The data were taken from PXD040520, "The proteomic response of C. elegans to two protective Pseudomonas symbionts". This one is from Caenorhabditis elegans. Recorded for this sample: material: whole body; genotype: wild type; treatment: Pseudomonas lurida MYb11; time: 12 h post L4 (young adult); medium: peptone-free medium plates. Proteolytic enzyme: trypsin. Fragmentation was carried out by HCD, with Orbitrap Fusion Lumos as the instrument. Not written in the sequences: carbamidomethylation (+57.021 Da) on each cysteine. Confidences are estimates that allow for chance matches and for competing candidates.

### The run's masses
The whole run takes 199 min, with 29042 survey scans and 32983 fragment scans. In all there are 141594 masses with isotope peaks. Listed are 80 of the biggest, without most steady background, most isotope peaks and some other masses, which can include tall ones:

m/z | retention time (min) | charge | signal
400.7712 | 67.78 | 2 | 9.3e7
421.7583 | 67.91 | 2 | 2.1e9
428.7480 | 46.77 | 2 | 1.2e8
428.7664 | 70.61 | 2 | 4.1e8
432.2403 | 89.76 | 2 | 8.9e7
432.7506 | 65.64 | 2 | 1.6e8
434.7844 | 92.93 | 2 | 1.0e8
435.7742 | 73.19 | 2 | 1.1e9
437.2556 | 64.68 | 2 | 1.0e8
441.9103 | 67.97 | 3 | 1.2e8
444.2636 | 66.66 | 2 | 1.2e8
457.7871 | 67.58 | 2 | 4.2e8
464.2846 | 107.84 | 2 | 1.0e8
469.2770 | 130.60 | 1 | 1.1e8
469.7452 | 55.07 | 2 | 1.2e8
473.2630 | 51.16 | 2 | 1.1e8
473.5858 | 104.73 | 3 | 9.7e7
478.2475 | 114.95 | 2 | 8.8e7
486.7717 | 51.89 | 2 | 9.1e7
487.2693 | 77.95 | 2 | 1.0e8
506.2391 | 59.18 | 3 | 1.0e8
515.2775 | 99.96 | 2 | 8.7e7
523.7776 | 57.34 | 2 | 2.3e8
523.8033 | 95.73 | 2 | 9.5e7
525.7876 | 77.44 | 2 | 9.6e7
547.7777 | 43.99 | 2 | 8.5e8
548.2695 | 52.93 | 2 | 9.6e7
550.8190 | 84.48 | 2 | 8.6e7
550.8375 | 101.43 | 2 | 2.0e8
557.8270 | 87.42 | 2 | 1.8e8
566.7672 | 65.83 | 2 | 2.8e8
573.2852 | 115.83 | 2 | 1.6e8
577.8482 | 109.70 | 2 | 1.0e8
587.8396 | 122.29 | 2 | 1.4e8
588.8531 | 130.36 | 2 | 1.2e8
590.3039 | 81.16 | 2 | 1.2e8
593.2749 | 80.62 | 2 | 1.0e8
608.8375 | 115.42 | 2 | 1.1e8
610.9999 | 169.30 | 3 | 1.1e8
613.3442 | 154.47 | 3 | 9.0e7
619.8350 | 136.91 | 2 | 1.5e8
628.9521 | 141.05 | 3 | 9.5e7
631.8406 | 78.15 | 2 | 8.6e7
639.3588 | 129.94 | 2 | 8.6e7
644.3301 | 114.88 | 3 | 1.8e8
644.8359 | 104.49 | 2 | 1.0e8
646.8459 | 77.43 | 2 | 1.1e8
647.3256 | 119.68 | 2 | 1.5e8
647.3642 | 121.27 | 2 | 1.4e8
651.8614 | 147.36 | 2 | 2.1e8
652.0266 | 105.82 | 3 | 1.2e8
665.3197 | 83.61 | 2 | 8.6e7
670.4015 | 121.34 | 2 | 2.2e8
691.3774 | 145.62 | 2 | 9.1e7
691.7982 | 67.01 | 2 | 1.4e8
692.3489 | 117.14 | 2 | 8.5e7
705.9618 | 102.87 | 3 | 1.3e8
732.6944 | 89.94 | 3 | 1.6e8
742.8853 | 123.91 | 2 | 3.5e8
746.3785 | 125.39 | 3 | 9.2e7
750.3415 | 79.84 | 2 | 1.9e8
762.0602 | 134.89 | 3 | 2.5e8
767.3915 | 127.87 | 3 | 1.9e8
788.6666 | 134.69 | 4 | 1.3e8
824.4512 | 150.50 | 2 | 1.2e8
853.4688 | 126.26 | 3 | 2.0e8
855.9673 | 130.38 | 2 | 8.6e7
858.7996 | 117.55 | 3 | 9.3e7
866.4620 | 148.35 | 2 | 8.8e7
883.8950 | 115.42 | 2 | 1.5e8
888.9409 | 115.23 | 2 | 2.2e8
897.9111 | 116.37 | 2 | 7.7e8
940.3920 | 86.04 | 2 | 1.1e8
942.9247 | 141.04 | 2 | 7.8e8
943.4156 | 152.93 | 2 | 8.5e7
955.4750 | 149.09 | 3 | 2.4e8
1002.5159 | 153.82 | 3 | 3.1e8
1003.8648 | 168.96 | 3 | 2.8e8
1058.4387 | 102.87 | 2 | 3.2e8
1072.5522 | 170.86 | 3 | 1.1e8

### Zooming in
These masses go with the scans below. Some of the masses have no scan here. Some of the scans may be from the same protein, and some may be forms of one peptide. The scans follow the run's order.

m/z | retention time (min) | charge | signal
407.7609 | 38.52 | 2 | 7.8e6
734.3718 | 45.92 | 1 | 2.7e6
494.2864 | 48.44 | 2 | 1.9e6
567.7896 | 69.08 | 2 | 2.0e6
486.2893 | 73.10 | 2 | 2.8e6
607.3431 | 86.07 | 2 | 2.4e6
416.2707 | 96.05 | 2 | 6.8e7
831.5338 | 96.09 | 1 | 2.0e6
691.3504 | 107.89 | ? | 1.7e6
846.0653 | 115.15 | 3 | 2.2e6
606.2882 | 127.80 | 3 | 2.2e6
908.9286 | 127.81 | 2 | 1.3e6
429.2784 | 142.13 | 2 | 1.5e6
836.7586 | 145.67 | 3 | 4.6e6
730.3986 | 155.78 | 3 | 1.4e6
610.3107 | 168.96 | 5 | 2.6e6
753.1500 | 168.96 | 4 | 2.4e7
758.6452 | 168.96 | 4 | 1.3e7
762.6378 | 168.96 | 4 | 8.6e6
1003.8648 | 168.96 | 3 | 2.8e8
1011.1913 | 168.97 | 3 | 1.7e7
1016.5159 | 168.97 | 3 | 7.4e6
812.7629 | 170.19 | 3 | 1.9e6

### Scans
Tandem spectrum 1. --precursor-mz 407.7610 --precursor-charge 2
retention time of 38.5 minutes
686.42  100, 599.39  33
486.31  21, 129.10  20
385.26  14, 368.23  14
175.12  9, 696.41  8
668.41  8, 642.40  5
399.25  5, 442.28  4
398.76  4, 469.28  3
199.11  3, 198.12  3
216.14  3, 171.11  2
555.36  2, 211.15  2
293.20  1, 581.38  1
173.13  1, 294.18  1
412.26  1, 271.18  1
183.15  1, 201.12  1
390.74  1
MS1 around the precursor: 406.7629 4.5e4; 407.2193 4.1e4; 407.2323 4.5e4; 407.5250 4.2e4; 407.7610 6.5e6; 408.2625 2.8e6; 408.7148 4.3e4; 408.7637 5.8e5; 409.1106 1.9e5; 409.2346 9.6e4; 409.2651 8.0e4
Labelled peaks: y6 = 686.42 | y5 = 599.39 | y4 = 486.31 | y3 = 385.26 | y3-NH3 = 368.23 | y1 = 175.12 | y6-H2O = 668.41 | precursor-NH3 2+ = 399.25 | precursor-H2O 2+ = 398.76 | y4-NH3 = 469.28 | b2-NH3 = 199.11 | b2-H2O = 198.12 | b2 = 216.14 | internal-PL = 211.15 | y5-H2O = 581.38 | internal-SI-CO = 173.13 | b4-H2O = 412.26 | y2-NH3 = 271.18 | internal-PL-CO = 183.15 | internal-SI = 201.12
ID: KSITPLR
Confidence: 0.99

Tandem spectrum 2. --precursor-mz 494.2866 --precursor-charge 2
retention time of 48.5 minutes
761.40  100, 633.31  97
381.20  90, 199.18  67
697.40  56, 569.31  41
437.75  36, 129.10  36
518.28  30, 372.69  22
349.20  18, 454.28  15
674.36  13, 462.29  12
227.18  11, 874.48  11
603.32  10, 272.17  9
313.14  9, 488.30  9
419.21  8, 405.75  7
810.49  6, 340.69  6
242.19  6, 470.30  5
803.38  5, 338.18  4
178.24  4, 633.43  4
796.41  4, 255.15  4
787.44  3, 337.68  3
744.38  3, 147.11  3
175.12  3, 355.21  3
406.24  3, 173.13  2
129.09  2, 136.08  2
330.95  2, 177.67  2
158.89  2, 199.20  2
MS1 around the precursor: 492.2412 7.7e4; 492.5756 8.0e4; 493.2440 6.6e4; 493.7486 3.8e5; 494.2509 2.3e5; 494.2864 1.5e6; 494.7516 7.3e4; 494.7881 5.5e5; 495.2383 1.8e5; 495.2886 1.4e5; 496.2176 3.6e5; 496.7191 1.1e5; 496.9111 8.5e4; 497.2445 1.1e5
Labelled peaks: y6 = 761.40 | y5 = 633.31 | y6 2+ = 381.20 | a2 = 199.18 | y6-CH4SO = 697.40 | y5-CH4SO = 569.31 | y7 2+ = 437.75 | y4 = 518.28 | y6-NH3 2+ = 372.69 | y6-CH4SO 2+ = 349.20 | y4-CH4SO = 454.28 | precursor-CH4SO 2+ = 462.29 | b2 = 227.18 | y2 = 272.17 | y3 = 419.21 | y7-CH4SO 2+ = 405.75 | y7-CH4SO = 810.49 | internal-LK = 242.19 | b4 = 470.30 | y2-NH3 = 255.15 | y6-NH3 = 744.38 | y1 = 175.12
ID: LLKDVM(+15.99)PR
Confidence: 0.99

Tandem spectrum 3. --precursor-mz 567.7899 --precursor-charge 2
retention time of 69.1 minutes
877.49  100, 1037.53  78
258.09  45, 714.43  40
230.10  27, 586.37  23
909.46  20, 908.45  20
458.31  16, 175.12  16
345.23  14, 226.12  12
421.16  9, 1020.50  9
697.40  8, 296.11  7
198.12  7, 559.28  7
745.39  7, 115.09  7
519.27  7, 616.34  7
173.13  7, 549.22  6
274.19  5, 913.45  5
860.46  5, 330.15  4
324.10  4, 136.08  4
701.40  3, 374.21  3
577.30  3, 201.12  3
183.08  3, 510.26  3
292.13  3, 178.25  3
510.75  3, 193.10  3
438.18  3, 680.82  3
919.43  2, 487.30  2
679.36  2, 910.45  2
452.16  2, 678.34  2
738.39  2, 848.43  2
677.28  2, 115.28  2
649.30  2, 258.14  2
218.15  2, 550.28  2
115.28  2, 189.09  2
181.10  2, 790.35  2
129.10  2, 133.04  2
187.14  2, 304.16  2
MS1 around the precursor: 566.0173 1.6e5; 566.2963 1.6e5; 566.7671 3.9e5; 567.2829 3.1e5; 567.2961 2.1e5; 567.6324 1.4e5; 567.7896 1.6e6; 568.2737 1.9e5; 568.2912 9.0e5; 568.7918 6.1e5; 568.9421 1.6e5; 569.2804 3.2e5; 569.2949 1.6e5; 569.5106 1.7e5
Labelled peaks: y7 = 877.49 | y8 = 1037.53 | b2 = 258.09 | y6 = 714.43 | a2 = 230.10 | y5 = 586.37 | y4 = 458.31 | y1 = 175.12 | y3 = 345.23 | b3 = 421.16 | y8-NH3 = 1020.50 | y6-NH3 = 697.40 | internal-CY-CO = 296.11 | precursor-NH3 2+ = 559.28 | y8 2+ = 519.27 | b4 = 549.22 | y2 = 274.19 | y7-NH3 = 860.46 | internal-CY = 324.10 | immonium Y = 136.08 | internal-YQ = 292.13 | y8-NH3 2+ = 510.75 | internal-CYQ = 452.16 | b5 = 677.28 | immonium C(cam) = 133.04
ID: PCYQQLAVR
Confidence: 0.99

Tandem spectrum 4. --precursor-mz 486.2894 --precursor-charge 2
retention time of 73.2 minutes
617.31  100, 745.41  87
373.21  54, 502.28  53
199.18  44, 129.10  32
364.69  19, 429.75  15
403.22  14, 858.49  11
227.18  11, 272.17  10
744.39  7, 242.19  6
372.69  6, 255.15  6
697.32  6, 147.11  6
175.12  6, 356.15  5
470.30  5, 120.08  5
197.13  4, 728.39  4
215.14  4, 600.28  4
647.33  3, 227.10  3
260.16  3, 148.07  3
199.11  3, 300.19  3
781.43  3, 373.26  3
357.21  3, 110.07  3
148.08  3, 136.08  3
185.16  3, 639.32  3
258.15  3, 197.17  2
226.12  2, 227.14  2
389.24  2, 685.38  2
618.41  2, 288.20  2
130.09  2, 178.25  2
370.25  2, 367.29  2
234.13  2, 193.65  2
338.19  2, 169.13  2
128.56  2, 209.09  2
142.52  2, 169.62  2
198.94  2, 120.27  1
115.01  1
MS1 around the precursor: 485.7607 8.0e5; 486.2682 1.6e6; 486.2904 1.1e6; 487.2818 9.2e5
Relative to scan 2, the neutral mass is about 15.99 Da lighter. Recurring here: scan 2's b2, b4, y1 and y2. Moved by the same mass, divided by the ion's charge: scan 2's y3 to 403.22, y4 to 502.28, y5 to 617.31, y6 to 745.41, y6 2+ to 373.21.
Labelled peaks: y5 = 617.31 | y6 = 745.41 | y6 2+ = 373.21 | y4 = 502.28 | a2 = 199.18 | y6-NH3 2+ = 364.69 | y7 2+ = 429.75 | y3 = 403.22 | y7 = 858.49 | b2 = 227.18 | y2 = 272.17 | internal-LK = 242.19 | y2-NH3 = 255.15 | y1 = 175.12 | b4 = 470.30 | y6-NH3 = 728.39 | y5-NH3 = 600.28 | internal-LKD = 357.21 | b4-NH3 2+ = 227.14
ID: LLKDVMPR
Confidence: 0.99

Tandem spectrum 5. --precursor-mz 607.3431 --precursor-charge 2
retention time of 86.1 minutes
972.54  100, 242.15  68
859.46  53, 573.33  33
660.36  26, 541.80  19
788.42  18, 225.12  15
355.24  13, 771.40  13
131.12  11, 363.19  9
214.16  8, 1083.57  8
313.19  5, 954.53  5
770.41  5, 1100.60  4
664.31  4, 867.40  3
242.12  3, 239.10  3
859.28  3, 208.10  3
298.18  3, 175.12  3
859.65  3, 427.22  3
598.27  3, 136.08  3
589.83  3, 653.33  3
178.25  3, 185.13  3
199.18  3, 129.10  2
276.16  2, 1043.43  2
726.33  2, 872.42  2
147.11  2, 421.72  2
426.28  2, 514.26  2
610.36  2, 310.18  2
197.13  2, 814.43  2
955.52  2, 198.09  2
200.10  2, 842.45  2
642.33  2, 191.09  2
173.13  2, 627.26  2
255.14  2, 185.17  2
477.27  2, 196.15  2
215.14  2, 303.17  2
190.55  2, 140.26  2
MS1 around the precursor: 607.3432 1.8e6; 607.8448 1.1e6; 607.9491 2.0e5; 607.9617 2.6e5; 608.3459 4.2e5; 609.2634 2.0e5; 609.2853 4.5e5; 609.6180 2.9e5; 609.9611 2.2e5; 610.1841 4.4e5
Labelled peaks: y9 = 972.54 | b2 = 242.15 | y8 = 859.46 | y5 = 573.33 | y6 = 660.36 | y10-H2O 2+ = 541.80 | y7 = 788.42 | b2-NH3 = 225.12 | b3 = 355.24 | y7-NH3 = 771.40 | y3 = 363.19 | a2 = 214.16 | y10-NH3 = 1083.57 | internal-QLA = 313.19 | y9-H2O = 954.53 | y7-H2O = 770.41 | y10 = 1100.60 | internal-SPL = 298.18 | internal-PLSE = 427.22 | internal-LA = 185.13 | y1-H2O = 129.10 | y2 = 276.16 | y1 = 147.11 | y8-NH3 2+ = 421.72 | b4 = 426.28 | y9-NH3 = 955.52 | internal-AQ = 200.10
ID: IQLAQSPLSEK
Confidence: 0.99

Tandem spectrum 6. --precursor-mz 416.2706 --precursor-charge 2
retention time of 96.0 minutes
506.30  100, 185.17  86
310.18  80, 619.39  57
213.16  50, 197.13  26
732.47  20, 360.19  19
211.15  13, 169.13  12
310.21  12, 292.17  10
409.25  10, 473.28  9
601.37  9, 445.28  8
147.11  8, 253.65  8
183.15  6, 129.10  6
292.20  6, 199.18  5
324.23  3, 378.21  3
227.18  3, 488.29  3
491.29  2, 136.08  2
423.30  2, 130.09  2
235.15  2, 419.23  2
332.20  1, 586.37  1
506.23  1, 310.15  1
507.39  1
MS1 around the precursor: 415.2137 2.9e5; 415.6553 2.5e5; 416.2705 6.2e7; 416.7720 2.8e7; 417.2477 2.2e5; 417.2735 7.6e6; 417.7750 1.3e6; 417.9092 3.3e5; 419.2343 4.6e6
Labelled peaks: y4 = 506.30 | a2 = 185.17 | y2 = 310.18 | y5 = 619.39 | b2 = 213.16 | internal-PV = 197.13 | y6 = 732.47 | internal-PVY = 360.19 | internal-LP = 211.15 | internal-PV-CO = 169.13 | internal-LPV = 310.21 | y2-H2O = 292.17 | y3 = 409.25 | internal-LPVY = 473.28 | y1 = 147.11 | y4 2+ = 253.65 | internal-LP-CO = 183.15 | y1-H2O = 129.10 | internal-LL-CO = 199.18 | internal-LLP = 324.23 | internal-LL = 227.18 | y4-H2O = 488.29 | immonium Y = 136.08 | b4 = 423.30 | y1-NH3 = 130.09
ID: VLLPVYK
Confidence: 0.99

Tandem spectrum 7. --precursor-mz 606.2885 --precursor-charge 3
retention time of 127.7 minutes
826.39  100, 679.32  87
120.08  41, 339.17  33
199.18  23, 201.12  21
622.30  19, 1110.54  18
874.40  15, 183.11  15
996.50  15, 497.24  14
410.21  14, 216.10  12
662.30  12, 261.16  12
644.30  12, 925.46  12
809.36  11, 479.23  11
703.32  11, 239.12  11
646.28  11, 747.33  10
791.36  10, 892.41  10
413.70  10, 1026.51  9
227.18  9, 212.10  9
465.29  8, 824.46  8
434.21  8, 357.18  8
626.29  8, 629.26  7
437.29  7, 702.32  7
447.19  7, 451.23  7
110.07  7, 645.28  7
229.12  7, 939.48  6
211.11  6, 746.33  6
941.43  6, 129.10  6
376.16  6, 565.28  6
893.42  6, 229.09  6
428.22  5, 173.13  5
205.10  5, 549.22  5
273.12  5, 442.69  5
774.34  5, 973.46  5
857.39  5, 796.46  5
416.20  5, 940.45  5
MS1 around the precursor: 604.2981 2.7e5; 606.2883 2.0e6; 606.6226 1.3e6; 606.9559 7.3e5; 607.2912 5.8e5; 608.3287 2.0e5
Labelled peaks: y7 = 826.39 | y6 = 679.32 | immonium F = 120.08 | b3-H2O = 339.17 | a2 = 201.12 | y5 = 622.30 | b8-H2O = 874.40 | b5-H2O = 497.24 | b4-H2O = 410.21 | y2 = 261.16 | b6-H2O = 644.30 | y8 = 925.46 | y7-NH3 = 809.36 | b7 = 791.36 | b8 = 892.41 | y7 2+ = 413.70 | y9 = 1026.51 | y3-NH3 = 434.21 | b3 = 357.18 | y3 = 451.23 | b2 = 229.12 | b2-H2O = 211.11 | y1-H2O = 129.10 | internal-FGGN = 376.16 | y4 = 565.28 | internal-GGN = 229.09 | b4 = 428.22 | internal-FG = 205.10 | b9-H2O = 973.46
ID: EVQASFETVFGGNW(+3.99)NK
Confidence: 0.90

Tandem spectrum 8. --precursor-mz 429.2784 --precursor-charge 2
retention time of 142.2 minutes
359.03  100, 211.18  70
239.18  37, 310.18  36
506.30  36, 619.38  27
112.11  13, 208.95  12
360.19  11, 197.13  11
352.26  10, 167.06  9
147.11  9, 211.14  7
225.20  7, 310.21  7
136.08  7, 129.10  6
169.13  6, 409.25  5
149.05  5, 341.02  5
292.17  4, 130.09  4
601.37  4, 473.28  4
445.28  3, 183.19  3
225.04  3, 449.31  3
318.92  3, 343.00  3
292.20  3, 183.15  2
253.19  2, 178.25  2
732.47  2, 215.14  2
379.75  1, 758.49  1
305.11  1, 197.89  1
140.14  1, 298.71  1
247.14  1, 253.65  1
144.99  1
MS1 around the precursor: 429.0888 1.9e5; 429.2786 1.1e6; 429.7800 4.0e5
Against scan 6, the neutral mass is about 26.02 Da heavier. Recurring here: scan 6's y1, y2, y3, y4, y4 2+, y5 and y6. Moved by the same mass: scan 6's b2 to 239.18, b4 to 449.31.
Labelled peaks: a2 = 211.18 | b2 = 239.18 | y2 = 310.18 | y4 = 506.30 | y5 = 619.38 | internal-PVY = 360.19 | internal-PV = 197.13 | b3 = 352.26 | y1 = 147.11 | internal-LP = 211.14 | internal-LPV = 310.21 | immonium Y = 136.08 | y1-H2O = 129.10 | internal-PV-CO = 169.13 | y3 = 409.25 | y2-H2O = 292.17 | y1-NH3 = 130.09 | internal-LPVY = 473.28 | b4 = 449.31 | internal-LP-CO = 183.15 | y6 = 732.47 | y4 2+ = 253.65
ID: (+26.02)-VLLPVYK
Confidence: 0.80

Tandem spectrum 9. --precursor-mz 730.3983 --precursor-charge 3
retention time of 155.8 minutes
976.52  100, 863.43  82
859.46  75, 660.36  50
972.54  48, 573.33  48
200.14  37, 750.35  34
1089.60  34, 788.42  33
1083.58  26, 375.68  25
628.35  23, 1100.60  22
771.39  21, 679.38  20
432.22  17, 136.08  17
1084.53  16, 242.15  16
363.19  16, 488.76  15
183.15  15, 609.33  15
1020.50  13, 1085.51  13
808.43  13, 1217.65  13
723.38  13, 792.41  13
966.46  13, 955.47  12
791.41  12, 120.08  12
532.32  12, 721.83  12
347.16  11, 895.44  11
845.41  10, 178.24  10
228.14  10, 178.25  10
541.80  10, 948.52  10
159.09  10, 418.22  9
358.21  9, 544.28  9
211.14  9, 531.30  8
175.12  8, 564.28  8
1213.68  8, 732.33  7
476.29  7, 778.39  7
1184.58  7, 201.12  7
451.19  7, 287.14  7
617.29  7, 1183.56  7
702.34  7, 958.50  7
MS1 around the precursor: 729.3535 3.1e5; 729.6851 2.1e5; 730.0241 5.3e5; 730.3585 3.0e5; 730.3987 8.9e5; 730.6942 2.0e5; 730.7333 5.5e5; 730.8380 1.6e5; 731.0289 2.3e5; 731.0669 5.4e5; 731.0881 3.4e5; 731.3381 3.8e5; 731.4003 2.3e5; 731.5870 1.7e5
Compared with scan 5, the neutral mass is about 975.50 Da heavier. Shared peaks include scan 5's y3, y5, y6, y7, y8, y9 and y10. Moved by the same mass: that scan's b2 to 1217.65 (b11 here).
Labelled peaks: b9 = 976.52 | b8 = 863.43 | y8 = 859.46 | y6 = 660.36 | y9 = 972.54 | y5 = 573.33 | b7 = 750.35 | b10 = 1089.60 | y7 = 788.42 | y10-NH3 = 1083.58 | b7 2+ = 375.68 | y10 = 1100.60 | y7-NH3 = 771.39 | b8 2+ = 432.22 | internal-IQ = 242.15 | y3 = 363.19 | b9 2+ = 488.76 | internal-PL-CO = 183.15 | b11 2+ = 609.33 | b11 = 1217.65 | b8-H2O = 845.41 | y10-H2O 2+ = 541.80 | b18-H2O 2+ = 948.52 | internal-PL = 211.14 | b5 = 564.28 | y11 = 1213.68 | b7-H2O = 732.33 | internal-LS = 201.12 | b4 = 451.19 | internal-AQS = 287.14 | b9-H2O = 958.50
ID: PSEHIADLLIQLAQSPLSEK
Confidence: 0.99

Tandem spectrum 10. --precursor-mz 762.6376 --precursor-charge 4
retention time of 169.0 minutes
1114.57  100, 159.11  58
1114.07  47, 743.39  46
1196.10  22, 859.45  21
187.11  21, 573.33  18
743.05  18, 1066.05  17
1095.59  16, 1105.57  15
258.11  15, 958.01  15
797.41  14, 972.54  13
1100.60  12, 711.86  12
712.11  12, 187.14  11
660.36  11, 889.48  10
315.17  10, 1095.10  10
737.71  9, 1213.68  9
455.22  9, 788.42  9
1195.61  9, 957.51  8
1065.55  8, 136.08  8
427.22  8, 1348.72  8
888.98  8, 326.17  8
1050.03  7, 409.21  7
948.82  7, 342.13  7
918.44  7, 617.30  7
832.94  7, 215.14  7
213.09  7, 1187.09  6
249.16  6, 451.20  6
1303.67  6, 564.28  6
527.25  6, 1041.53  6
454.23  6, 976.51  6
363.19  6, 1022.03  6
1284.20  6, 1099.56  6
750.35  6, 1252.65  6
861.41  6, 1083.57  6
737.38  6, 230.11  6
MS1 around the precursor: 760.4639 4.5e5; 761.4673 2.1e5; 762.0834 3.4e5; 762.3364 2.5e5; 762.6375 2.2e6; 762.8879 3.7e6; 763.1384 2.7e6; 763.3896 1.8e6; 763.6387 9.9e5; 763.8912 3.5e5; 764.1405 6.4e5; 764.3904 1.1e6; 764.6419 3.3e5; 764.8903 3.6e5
Relative to scan 9, this peptide measures about 858.35 Da heavier. The peaks in common include that scan's y3, y5, y6, y7, y8, y9, y10 and y11.
Labelled peaks: y20 2+ M+1 = 1114.57 | a2 = 159.11 | y20 2+ = 1114.07 | y20 3+ M+1 = 743.39 | y21 2+ M+1 = 1196.10 | y8 = 859.45 | b2 = 187.11 | y5 = 573.33 | y20 3+ = 743.05 | y19 2+ M+1 = 1066.05 | y20-NH3 2+ = 1105.57 | internal-QE = 258.11 | y17 2+ M+1 = 958.01 | y21 3+ = 797.41 | y9 = 972.54 | y10 = 1100.60 | internal-TL-CO = 187.14 | y6 = 660.36 | y16 2+ M+1 = 889.48 | b3 = 315.17 | y11 = 1213.68 | y7 = 788.42 | y21 2+ = 1195.61 | y17 2+ = 957.51 | y19 2+ = 1065.55 | immonium Y = 136.08 | internal-PLSE = 427.22 | y16 2+ = 888.98 | internal-TL = 215.14 | y21-NH3 2+ = 1187.09 | internal-PSEH = 451.20 | internal-PSEHI = 564.28 | b5-H2O = 527.25 | y3 = 363.19 | y18 2+ = 1022.03 | y10-NH3 = 1083.57 | internal-QE-CO = 230.11
ID: SVQETLYPSEHIADLLIQLAQSPLSEK plus a calcium ion in place of two protons (+37.947 Da), site not determined
Confidence: 0.90

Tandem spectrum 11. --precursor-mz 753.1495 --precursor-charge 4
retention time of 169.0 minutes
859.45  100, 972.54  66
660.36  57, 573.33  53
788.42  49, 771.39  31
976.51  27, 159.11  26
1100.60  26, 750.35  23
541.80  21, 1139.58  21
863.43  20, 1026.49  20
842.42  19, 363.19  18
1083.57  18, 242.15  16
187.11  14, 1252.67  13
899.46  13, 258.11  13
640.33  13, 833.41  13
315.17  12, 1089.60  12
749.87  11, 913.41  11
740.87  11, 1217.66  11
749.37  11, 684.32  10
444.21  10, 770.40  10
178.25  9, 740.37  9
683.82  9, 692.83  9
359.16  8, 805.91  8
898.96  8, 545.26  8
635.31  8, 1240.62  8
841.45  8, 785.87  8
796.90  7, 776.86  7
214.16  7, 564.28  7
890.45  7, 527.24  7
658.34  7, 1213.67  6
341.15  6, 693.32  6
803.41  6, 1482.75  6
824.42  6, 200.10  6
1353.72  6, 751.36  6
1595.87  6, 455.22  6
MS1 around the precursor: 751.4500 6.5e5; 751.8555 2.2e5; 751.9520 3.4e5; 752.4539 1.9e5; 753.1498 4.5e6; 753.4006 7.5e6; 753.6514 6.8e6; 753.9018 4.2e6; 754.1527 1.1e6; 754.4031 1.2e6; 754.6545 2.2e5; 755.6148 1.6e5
Relative to scan 10, the neutral mass is about 37.95 Da lighter. The peaks in common include that scan's y3, y5, y6, y7, y8, y9, y10 and y11.
Labelled peaks: y8 = 859.45 | y9 = 972.54 | y6 = 660.36 | y5 = 573.33 | y7 = 788.42 | y7-NH3 = 771.39 | a2 = 159.11 | y10 = 1100.60 | y10-H2O 2+ = 541.80 | b15 2+ = 842.42 | y3 = 363.19 | y10-NH3 = 1083.57 | internal-IQ = 242.15 | b2 = 187.11 | b16 2+ M+1 = 899.46 | internal-QE = 258.11 | b6-H2O = 640.33 | b15-H2O 2+ = 833.41 | b3 = 315.17 | b12-NH3 2+ = 684.32 | b4 = 444.21 | y7-H2O = 770.40 | internal-QET = 359.16 | b16 2+ = 898.96 | b5 = 545.26 | y8-H2O = 841.45 | b14 2+ = 785.87 | b14-H2O 2+ = 776.86 | internal-IQ-CO = 214.16 | internal-PSEHI = 564.28 | b16-NH3 2+ = 890.45 | b5-H2O = 527.24 | b6 = 658.34 | y11 = 1213.67 | internal-QET-H2O = 341.15 | b7-H2O = 803.41 | internal-AQ = 200.10
ID: SVQETLYPSEHIADLLIQLAQSPLSEK
Confidence: 0.99

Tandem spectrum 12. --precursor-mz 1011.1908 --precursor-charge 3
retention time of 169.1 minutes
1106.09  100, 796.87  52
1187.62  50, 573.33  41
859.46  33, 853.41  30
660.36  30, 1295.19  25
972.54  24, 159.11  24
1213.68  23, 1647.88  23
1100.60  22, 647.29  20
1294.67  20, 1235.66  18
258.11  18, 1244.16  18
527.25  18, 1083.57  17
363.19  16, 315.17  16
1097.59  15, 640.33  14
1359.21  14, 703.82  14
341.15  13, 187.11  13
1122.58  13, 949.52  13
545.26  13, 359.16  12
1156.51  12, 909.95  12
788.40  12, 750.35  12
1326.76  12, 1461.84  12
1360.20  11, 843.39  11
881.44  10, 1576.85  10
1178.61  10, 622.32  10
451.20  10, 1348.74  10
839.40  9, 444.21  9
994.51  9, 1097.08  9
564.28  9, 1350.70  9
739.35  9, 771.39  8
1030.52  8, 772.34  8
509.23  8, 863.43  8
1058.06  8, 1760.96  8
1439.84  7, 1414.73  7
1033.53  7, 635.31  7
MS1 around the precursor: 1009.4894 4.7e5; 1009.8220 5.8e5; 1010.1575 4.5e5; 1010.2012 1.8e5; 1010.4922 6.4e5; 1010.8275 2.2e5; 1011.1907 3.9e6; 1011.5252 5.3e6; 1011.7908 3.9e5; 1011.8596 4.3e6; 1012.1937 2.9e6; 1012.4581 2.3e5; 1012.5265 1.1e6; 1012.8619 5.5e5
Relative to scan 11, this peptide measures about 21.98 Da heavier. The peaks in common include that scan's y3, y5, y6, y7, y8, y9, y10 and y11. Moved by the same mass, divided by the ion's charge: that scan's b14 2+ to 796.87, b15 2+ to 853.41, b16 2+ to 909.95.
Labelled peaks: y20 2+ = 1106.09 | b14 2+ = 796.87 | y21 2+ = 1187.62 | y5 = 573.33 | y8 = 859.46 | b15 2+ = 853.41 | y6 = 660.36 | y9 = 972.54 | a2 = 159.11 | y11 = 1213.68 | y10 = 1100.60 | b11 2+ = 647.29 | y23 2+ = 1294.67 | y22-NH3 2+ = 1235.66 | internal-QE = 258.11 | y22 2+ = 1244.16 | b5-H2O = 527.25 | y10-NH3 = 1083.57 | y3 = 363.19 | b3 = 315.17 | y20-NH3 2+ = 1097.59 | b6-H2O = 640.33 | y24 2+ = 1359.21 | b12 2+ = 703.82 | internal-QET-H2O = 341.15 | b2 = 187.11 | b20 2+ = 1122.58 | b5 = 545.26 | internal-QET = 359.16 | b10 = 1156.51 | b16 2+ = 909.95 | y7 = 788.40 | y12 = 1326.76 | y21-H2O 2+ = 1178.61 | b4 = 444.21 | y20-H2O 2+ = 1097.08 | y24-NH3 2+ = 1350.70 | b13 2+ = 739.35 | y7-NH3 = 771.39 | b18 2+ = 1030.52 | y13 = 1439.84 | y25-NH3 2+ = 1414.73
ID: SVQETLYPSEHIADLLIQLAQSPLSEK and a sodium ion in place of a proton (+21.982 Da), position not fixed by the fragments
Confidence: 0.90

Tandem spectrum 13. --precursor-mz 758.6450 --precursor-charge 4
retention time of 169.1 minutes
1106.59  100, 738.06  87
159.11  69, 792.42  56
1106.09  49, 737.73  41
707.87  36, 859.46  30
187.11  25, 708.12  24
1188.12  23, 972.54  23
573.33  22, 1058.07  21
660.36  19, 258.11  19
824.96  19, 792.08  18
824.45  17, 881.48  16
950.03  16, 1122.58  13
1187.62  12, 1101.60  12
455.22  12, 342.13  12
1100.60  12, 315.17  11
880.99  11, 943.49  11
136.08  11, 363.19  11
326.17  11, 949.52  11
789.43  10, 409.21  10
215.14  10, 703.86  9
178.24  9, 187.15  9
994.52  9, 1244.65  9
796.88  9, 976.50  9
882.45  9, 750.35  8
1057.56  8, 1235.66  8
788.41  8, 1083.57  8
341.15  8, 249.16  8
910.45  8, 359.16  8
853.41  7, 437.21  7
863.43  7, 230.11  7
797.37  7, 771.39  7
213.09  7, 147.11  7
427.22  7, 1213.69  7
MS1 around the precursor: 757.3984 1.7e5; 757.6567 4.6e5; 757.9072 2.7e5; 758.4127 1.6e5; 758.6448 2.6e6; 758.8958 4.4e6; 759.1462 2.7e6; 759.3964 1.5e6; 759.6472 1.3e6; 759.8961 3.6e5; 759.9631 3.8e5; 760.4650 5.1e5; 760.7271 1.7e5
Same neutral mass as scan 12, in a different charge state and at about the same time. A modification may sit on another residue here, which would move the fragments between the two sites. Recurring here: scan 12's y6, y7, y8, y9, y10, y11, y20 2+ and y21 2+.
Labelled peaks: y20 2+ M+1 = 1106.59 | y20 3+ M+1 = 738.06 | a2 = 159.11 | y20 2+ = 1106.09 | y20 3+ = 737.73 | y8 = 859.46 | b2 = 187.11 | y21 2+ M+1 = 1188.12 | y9 = 972.54 | y5 = 573.33 | y6 = 660.36 | internal-QE = 258.11 | y15 2+ M+1 = 824.96 | y21 3+ = 792.08 | y15 2+ = 824.45 | y17 2+ M+1 = 950.03 | b20 2+ = 1122.58 | y21 2+ = 1187.62 | y10 M+1 = 1101.60 | y10 = 1100.60 | b3 = 315.17 | y16 2+ = 880.99 | immonium Y = 136.08 | y3 = 363.19 | y17 2+ = 949.52 | internal-TL = 215.14 | internal-TL-CO = 187.15 | y19 2+ = 1057.56 | y22-NH3 2+ = 1235.66 | y7 = 788.41 | y10-NH3 = 1083.57 | internal-QET-H2O = 341.15 | internal-QET = 359.16 | b15 2+ = 853.41 | internal-QE-CO = 230.11 | y7-NH3 = 771.39 | y1 = 147.11 | internal-PLSE = 427.22 | y11 = 1213.69
ID: SVQETLYPSEHIADLLIQLAQSPLSEK + a sodium ion in place of a proton (+21.982 Da) (site open)
Confidence: 0.90

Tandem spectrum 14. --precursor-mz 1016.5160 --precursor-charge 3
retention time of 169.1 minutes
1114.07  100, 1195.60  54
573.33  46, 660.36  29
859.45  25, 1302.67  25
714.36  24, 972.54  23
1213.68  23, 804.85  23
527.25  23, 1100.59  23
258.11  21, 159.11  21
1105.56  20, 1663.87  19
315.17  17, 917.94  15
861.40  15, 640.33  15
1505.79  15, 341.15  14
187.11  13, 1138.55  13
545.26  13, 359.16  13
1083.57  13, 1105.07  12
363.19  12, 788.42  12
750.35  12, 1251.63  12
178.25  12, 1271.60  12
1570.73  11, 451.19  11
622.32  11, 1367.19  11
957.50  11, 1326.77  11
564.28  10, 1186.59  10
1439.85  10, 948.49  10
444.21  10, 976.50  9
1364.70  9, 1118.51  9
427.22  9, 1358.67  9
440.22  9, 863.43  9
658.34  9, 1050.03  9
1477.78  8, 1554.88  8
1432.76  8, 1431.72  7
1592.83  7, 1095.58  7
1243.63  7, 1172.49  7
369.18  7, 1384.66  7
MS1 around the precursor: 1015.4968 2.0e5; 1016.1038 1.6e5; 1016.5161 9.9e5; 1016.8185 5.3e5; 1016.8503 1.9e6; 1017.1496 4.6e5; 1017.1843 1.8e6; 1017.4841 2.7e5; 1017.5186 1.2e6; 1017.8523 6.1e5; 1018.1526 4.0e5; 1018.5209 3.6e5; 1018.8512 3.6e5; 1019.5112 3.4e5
Labelled peaks: no ion series assigned
ID: no confident match

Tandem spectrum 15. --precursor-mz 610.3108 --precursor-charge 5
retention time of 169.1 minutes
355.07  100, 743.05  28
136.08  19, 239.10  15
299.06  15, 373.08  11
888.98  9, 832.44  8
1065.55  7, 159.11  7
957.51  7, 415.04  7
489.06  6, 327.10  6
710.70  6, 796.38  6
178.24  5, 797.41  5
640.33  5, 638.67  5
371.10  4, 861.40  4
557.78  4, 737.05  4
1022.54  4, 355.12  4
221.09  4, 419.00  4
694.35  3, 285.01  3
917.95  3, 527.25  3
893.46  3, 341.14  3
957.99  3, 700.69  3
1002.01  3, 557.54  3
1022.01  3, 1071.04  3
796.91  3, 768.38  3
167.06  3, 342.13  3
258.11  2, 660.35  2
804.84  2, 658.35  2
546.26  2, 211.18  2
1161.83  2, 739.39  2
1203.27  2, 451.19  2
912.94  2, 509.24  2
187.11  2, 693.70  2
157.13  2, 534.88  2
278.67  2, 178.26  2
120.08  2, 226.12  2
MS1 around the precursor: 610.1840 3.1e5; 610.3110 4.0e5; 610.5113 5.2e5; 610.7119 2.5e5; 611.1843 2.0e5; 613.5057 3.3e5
Same neutral mass as scan 10, at another charge and at about the same time. The peaks in common include that scan's b2, y6, y16 2+, y17 2+, y18 2+, y19 2+, y20 3+ and y21 3+.
Labelled peaks: y20 3+ = 743.05 | immonium Y = 136.08 | y16 2+ = 888.98 | y15 2+ = 832.44 | y19 2+ = 1065.55 | a2 = 159.11 | y17 2+ = 957.51 | y19 3+ = 710.70 | y21 3+ = 797.41 | b6-H2O = 640.33 | y17 3+ = 638.67 | b15 2+ = 861.40 | b16 2+ = 917.95 | b5-H2O = 527.25 | y18 2+ = 1022.01 | y14 2+ = 796.91 | y6 = 660.35 | b14 2+ = 804.84 | b6 = 658.35 | internal-IAD(+37.95)L = 451.19 | b2 = 187.11
ID: SVQETLYPSEHIADLLIQLAQSPLSEK and a calcium ion in place of two protons (+37.947 Da), position not fixed by the fragments
Confidence: 0.90

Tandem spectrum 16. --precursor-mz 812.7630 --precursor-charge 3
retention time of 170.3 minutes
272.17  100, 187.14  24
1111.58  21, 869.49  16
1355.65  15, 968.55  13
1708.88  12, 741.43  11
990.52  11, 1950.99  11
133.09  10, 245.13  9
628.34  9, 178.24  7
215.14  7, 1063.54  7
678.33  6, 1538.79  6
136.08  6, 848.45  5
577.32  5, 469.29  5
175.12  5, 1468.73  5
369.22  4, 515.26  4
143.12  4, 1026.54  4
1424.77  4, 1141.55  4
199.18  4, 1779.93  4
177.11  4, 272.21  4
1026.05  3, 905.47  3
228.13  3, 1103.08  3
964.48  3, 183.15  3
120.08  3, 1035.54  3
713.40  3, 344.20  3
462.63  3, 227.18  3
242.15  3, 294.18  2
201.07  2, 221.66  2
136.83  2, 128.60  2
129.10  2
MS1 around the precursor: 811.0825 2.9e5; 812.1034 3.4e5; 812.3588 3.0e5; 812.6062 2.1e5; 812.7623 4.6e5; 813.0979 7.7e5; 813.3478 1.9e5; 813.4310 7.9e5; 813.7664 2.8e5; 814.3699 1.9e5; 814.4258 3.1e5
Labelled peaks: y2 = 272.17 | a2 = 187.14 | y20 2+ = 1111.58 | y7 = 869.49 | b13 = 1355.65 | y8 = 968.55 | y6 = 741.43 | y17 2+ = 990.52 | y5 = 628.34 | b2 = 215.14 | b11 = 1063.54 | immonium Y = 136.08 | y1 = 175.12 | b14 = 1468.73 | y4 = 515.26 | internal-LI-CO = 199.18 | y18 2+ = 1026.05 | y15 2+ = 905.47 | internal-VQ = 228.13 | b10 = 964.48 | internal-LI = 227.18 | internal-QL = 242.15
ID: TLGNAGIDLSVYELVQLIQDPR + a sodium ion in place of a proton (+21.982 Da) (site open)
Confidence: 0.45
Runners-up: TLGNAGIDLSVYELVQIIQDPR with a sodium ion in place of a proton (+21.982 Da) (unlocalised) (0.45)

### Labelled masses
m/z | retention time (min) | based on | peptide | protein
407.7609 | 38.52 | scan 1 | KSITPLR | vit-3 (or a close relative)
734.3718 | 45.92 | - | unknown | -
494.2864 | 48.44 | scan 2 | LLKDVM(+15.99)PR | vit-3 (or a close relative)
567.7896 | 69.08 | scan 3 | PCYQQLAVR | vit-3 (or a close relative)
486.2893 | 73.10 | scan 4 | LLKDVMPR | vit-3 (or a close relative)
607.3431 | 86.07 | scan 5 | IQLAQSPLSEK | vit-3 (or a close relative)
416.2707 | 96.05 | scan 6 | VLLPVYK | vit-3 (or a close relative)
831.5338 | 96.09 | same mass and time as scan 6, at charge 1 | VLLPVYK | vit-3 (or a close relative)
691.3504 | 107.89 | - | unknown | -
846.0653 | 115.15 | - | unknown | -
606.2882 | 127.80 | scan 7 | EVQASFETVFGGNW(+3.99)NK | vit-3 (or a close relative)
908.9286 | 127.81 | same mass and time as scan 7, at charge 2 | EVQASFETVFGGNW(+3.99)NK | vit-3 (or a close relative)
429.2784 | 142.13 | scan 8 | (+26.02)-VLLPVYK (uncertain) | vit-3 (or a close relative), if the peptide is right
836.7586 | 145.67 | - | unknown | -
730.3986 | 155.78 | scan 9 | PSEHIADLLIQLAQSPLSEK | vit-3 (or a close relative)
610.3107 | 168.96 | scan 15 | SVQETLYPSEHIADLLIQLAQSPLSEK + a calcium ion in place of two protons (+37.947 Da) (site open) | vit-3 (or a close relative)
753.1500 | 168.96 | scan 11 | SVQETLYPSEHIADLLIQLAQSPLSEK | vit-3 (or a close relative)
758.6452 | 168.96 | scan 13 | SVQETLYPSEHIADLLIQLAQSPLSEK, carrying a sodium ion in place of a proton (+21.982 Da) at an undetermined site | vit-3 (or a close relative)
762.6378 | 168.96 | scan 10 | SVQETLYPSEHIADLLIQLAQSPLSEK with a calcium ion in place of two protons (+37.947 Da) (unlocalised) | vit-3 (or a close relative)
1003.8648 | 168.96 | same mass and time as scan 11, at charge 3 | SVQETLYPSEHIADLLIQLAQSPLSEK | vit-3 (or a close relative)
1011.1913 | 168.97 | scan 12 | SVQETLYPSEHIADLLIQLAQSPLSEK plus a sodium ion in place of a proton (+21.982 Da), site not determined | vit-3 (or a close relative)
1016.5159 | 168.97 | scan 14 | unknown | -
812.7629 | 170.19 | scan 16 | TLGNAGIDLSVYELVQLIQDPR + a sodium ion in place of a proton (+21.982 Da) (site open) (I or L uncertain) | vit-3 (or a close relative)

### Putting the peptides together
- Scans 1, 2, 3, 4, 5, 6, 7, 9, 10, 11, 12, 13, 15 and 16: 9 peptides of Vitellogenin-3 (vit-3, Q9N4J2). These scans cover residues 411-417, 424-450, 513-534, 549-556, 561-567, 625-633 and 684-699 of its 1603 residues. Each could also come from a close relative. Scan 8 may belong here too.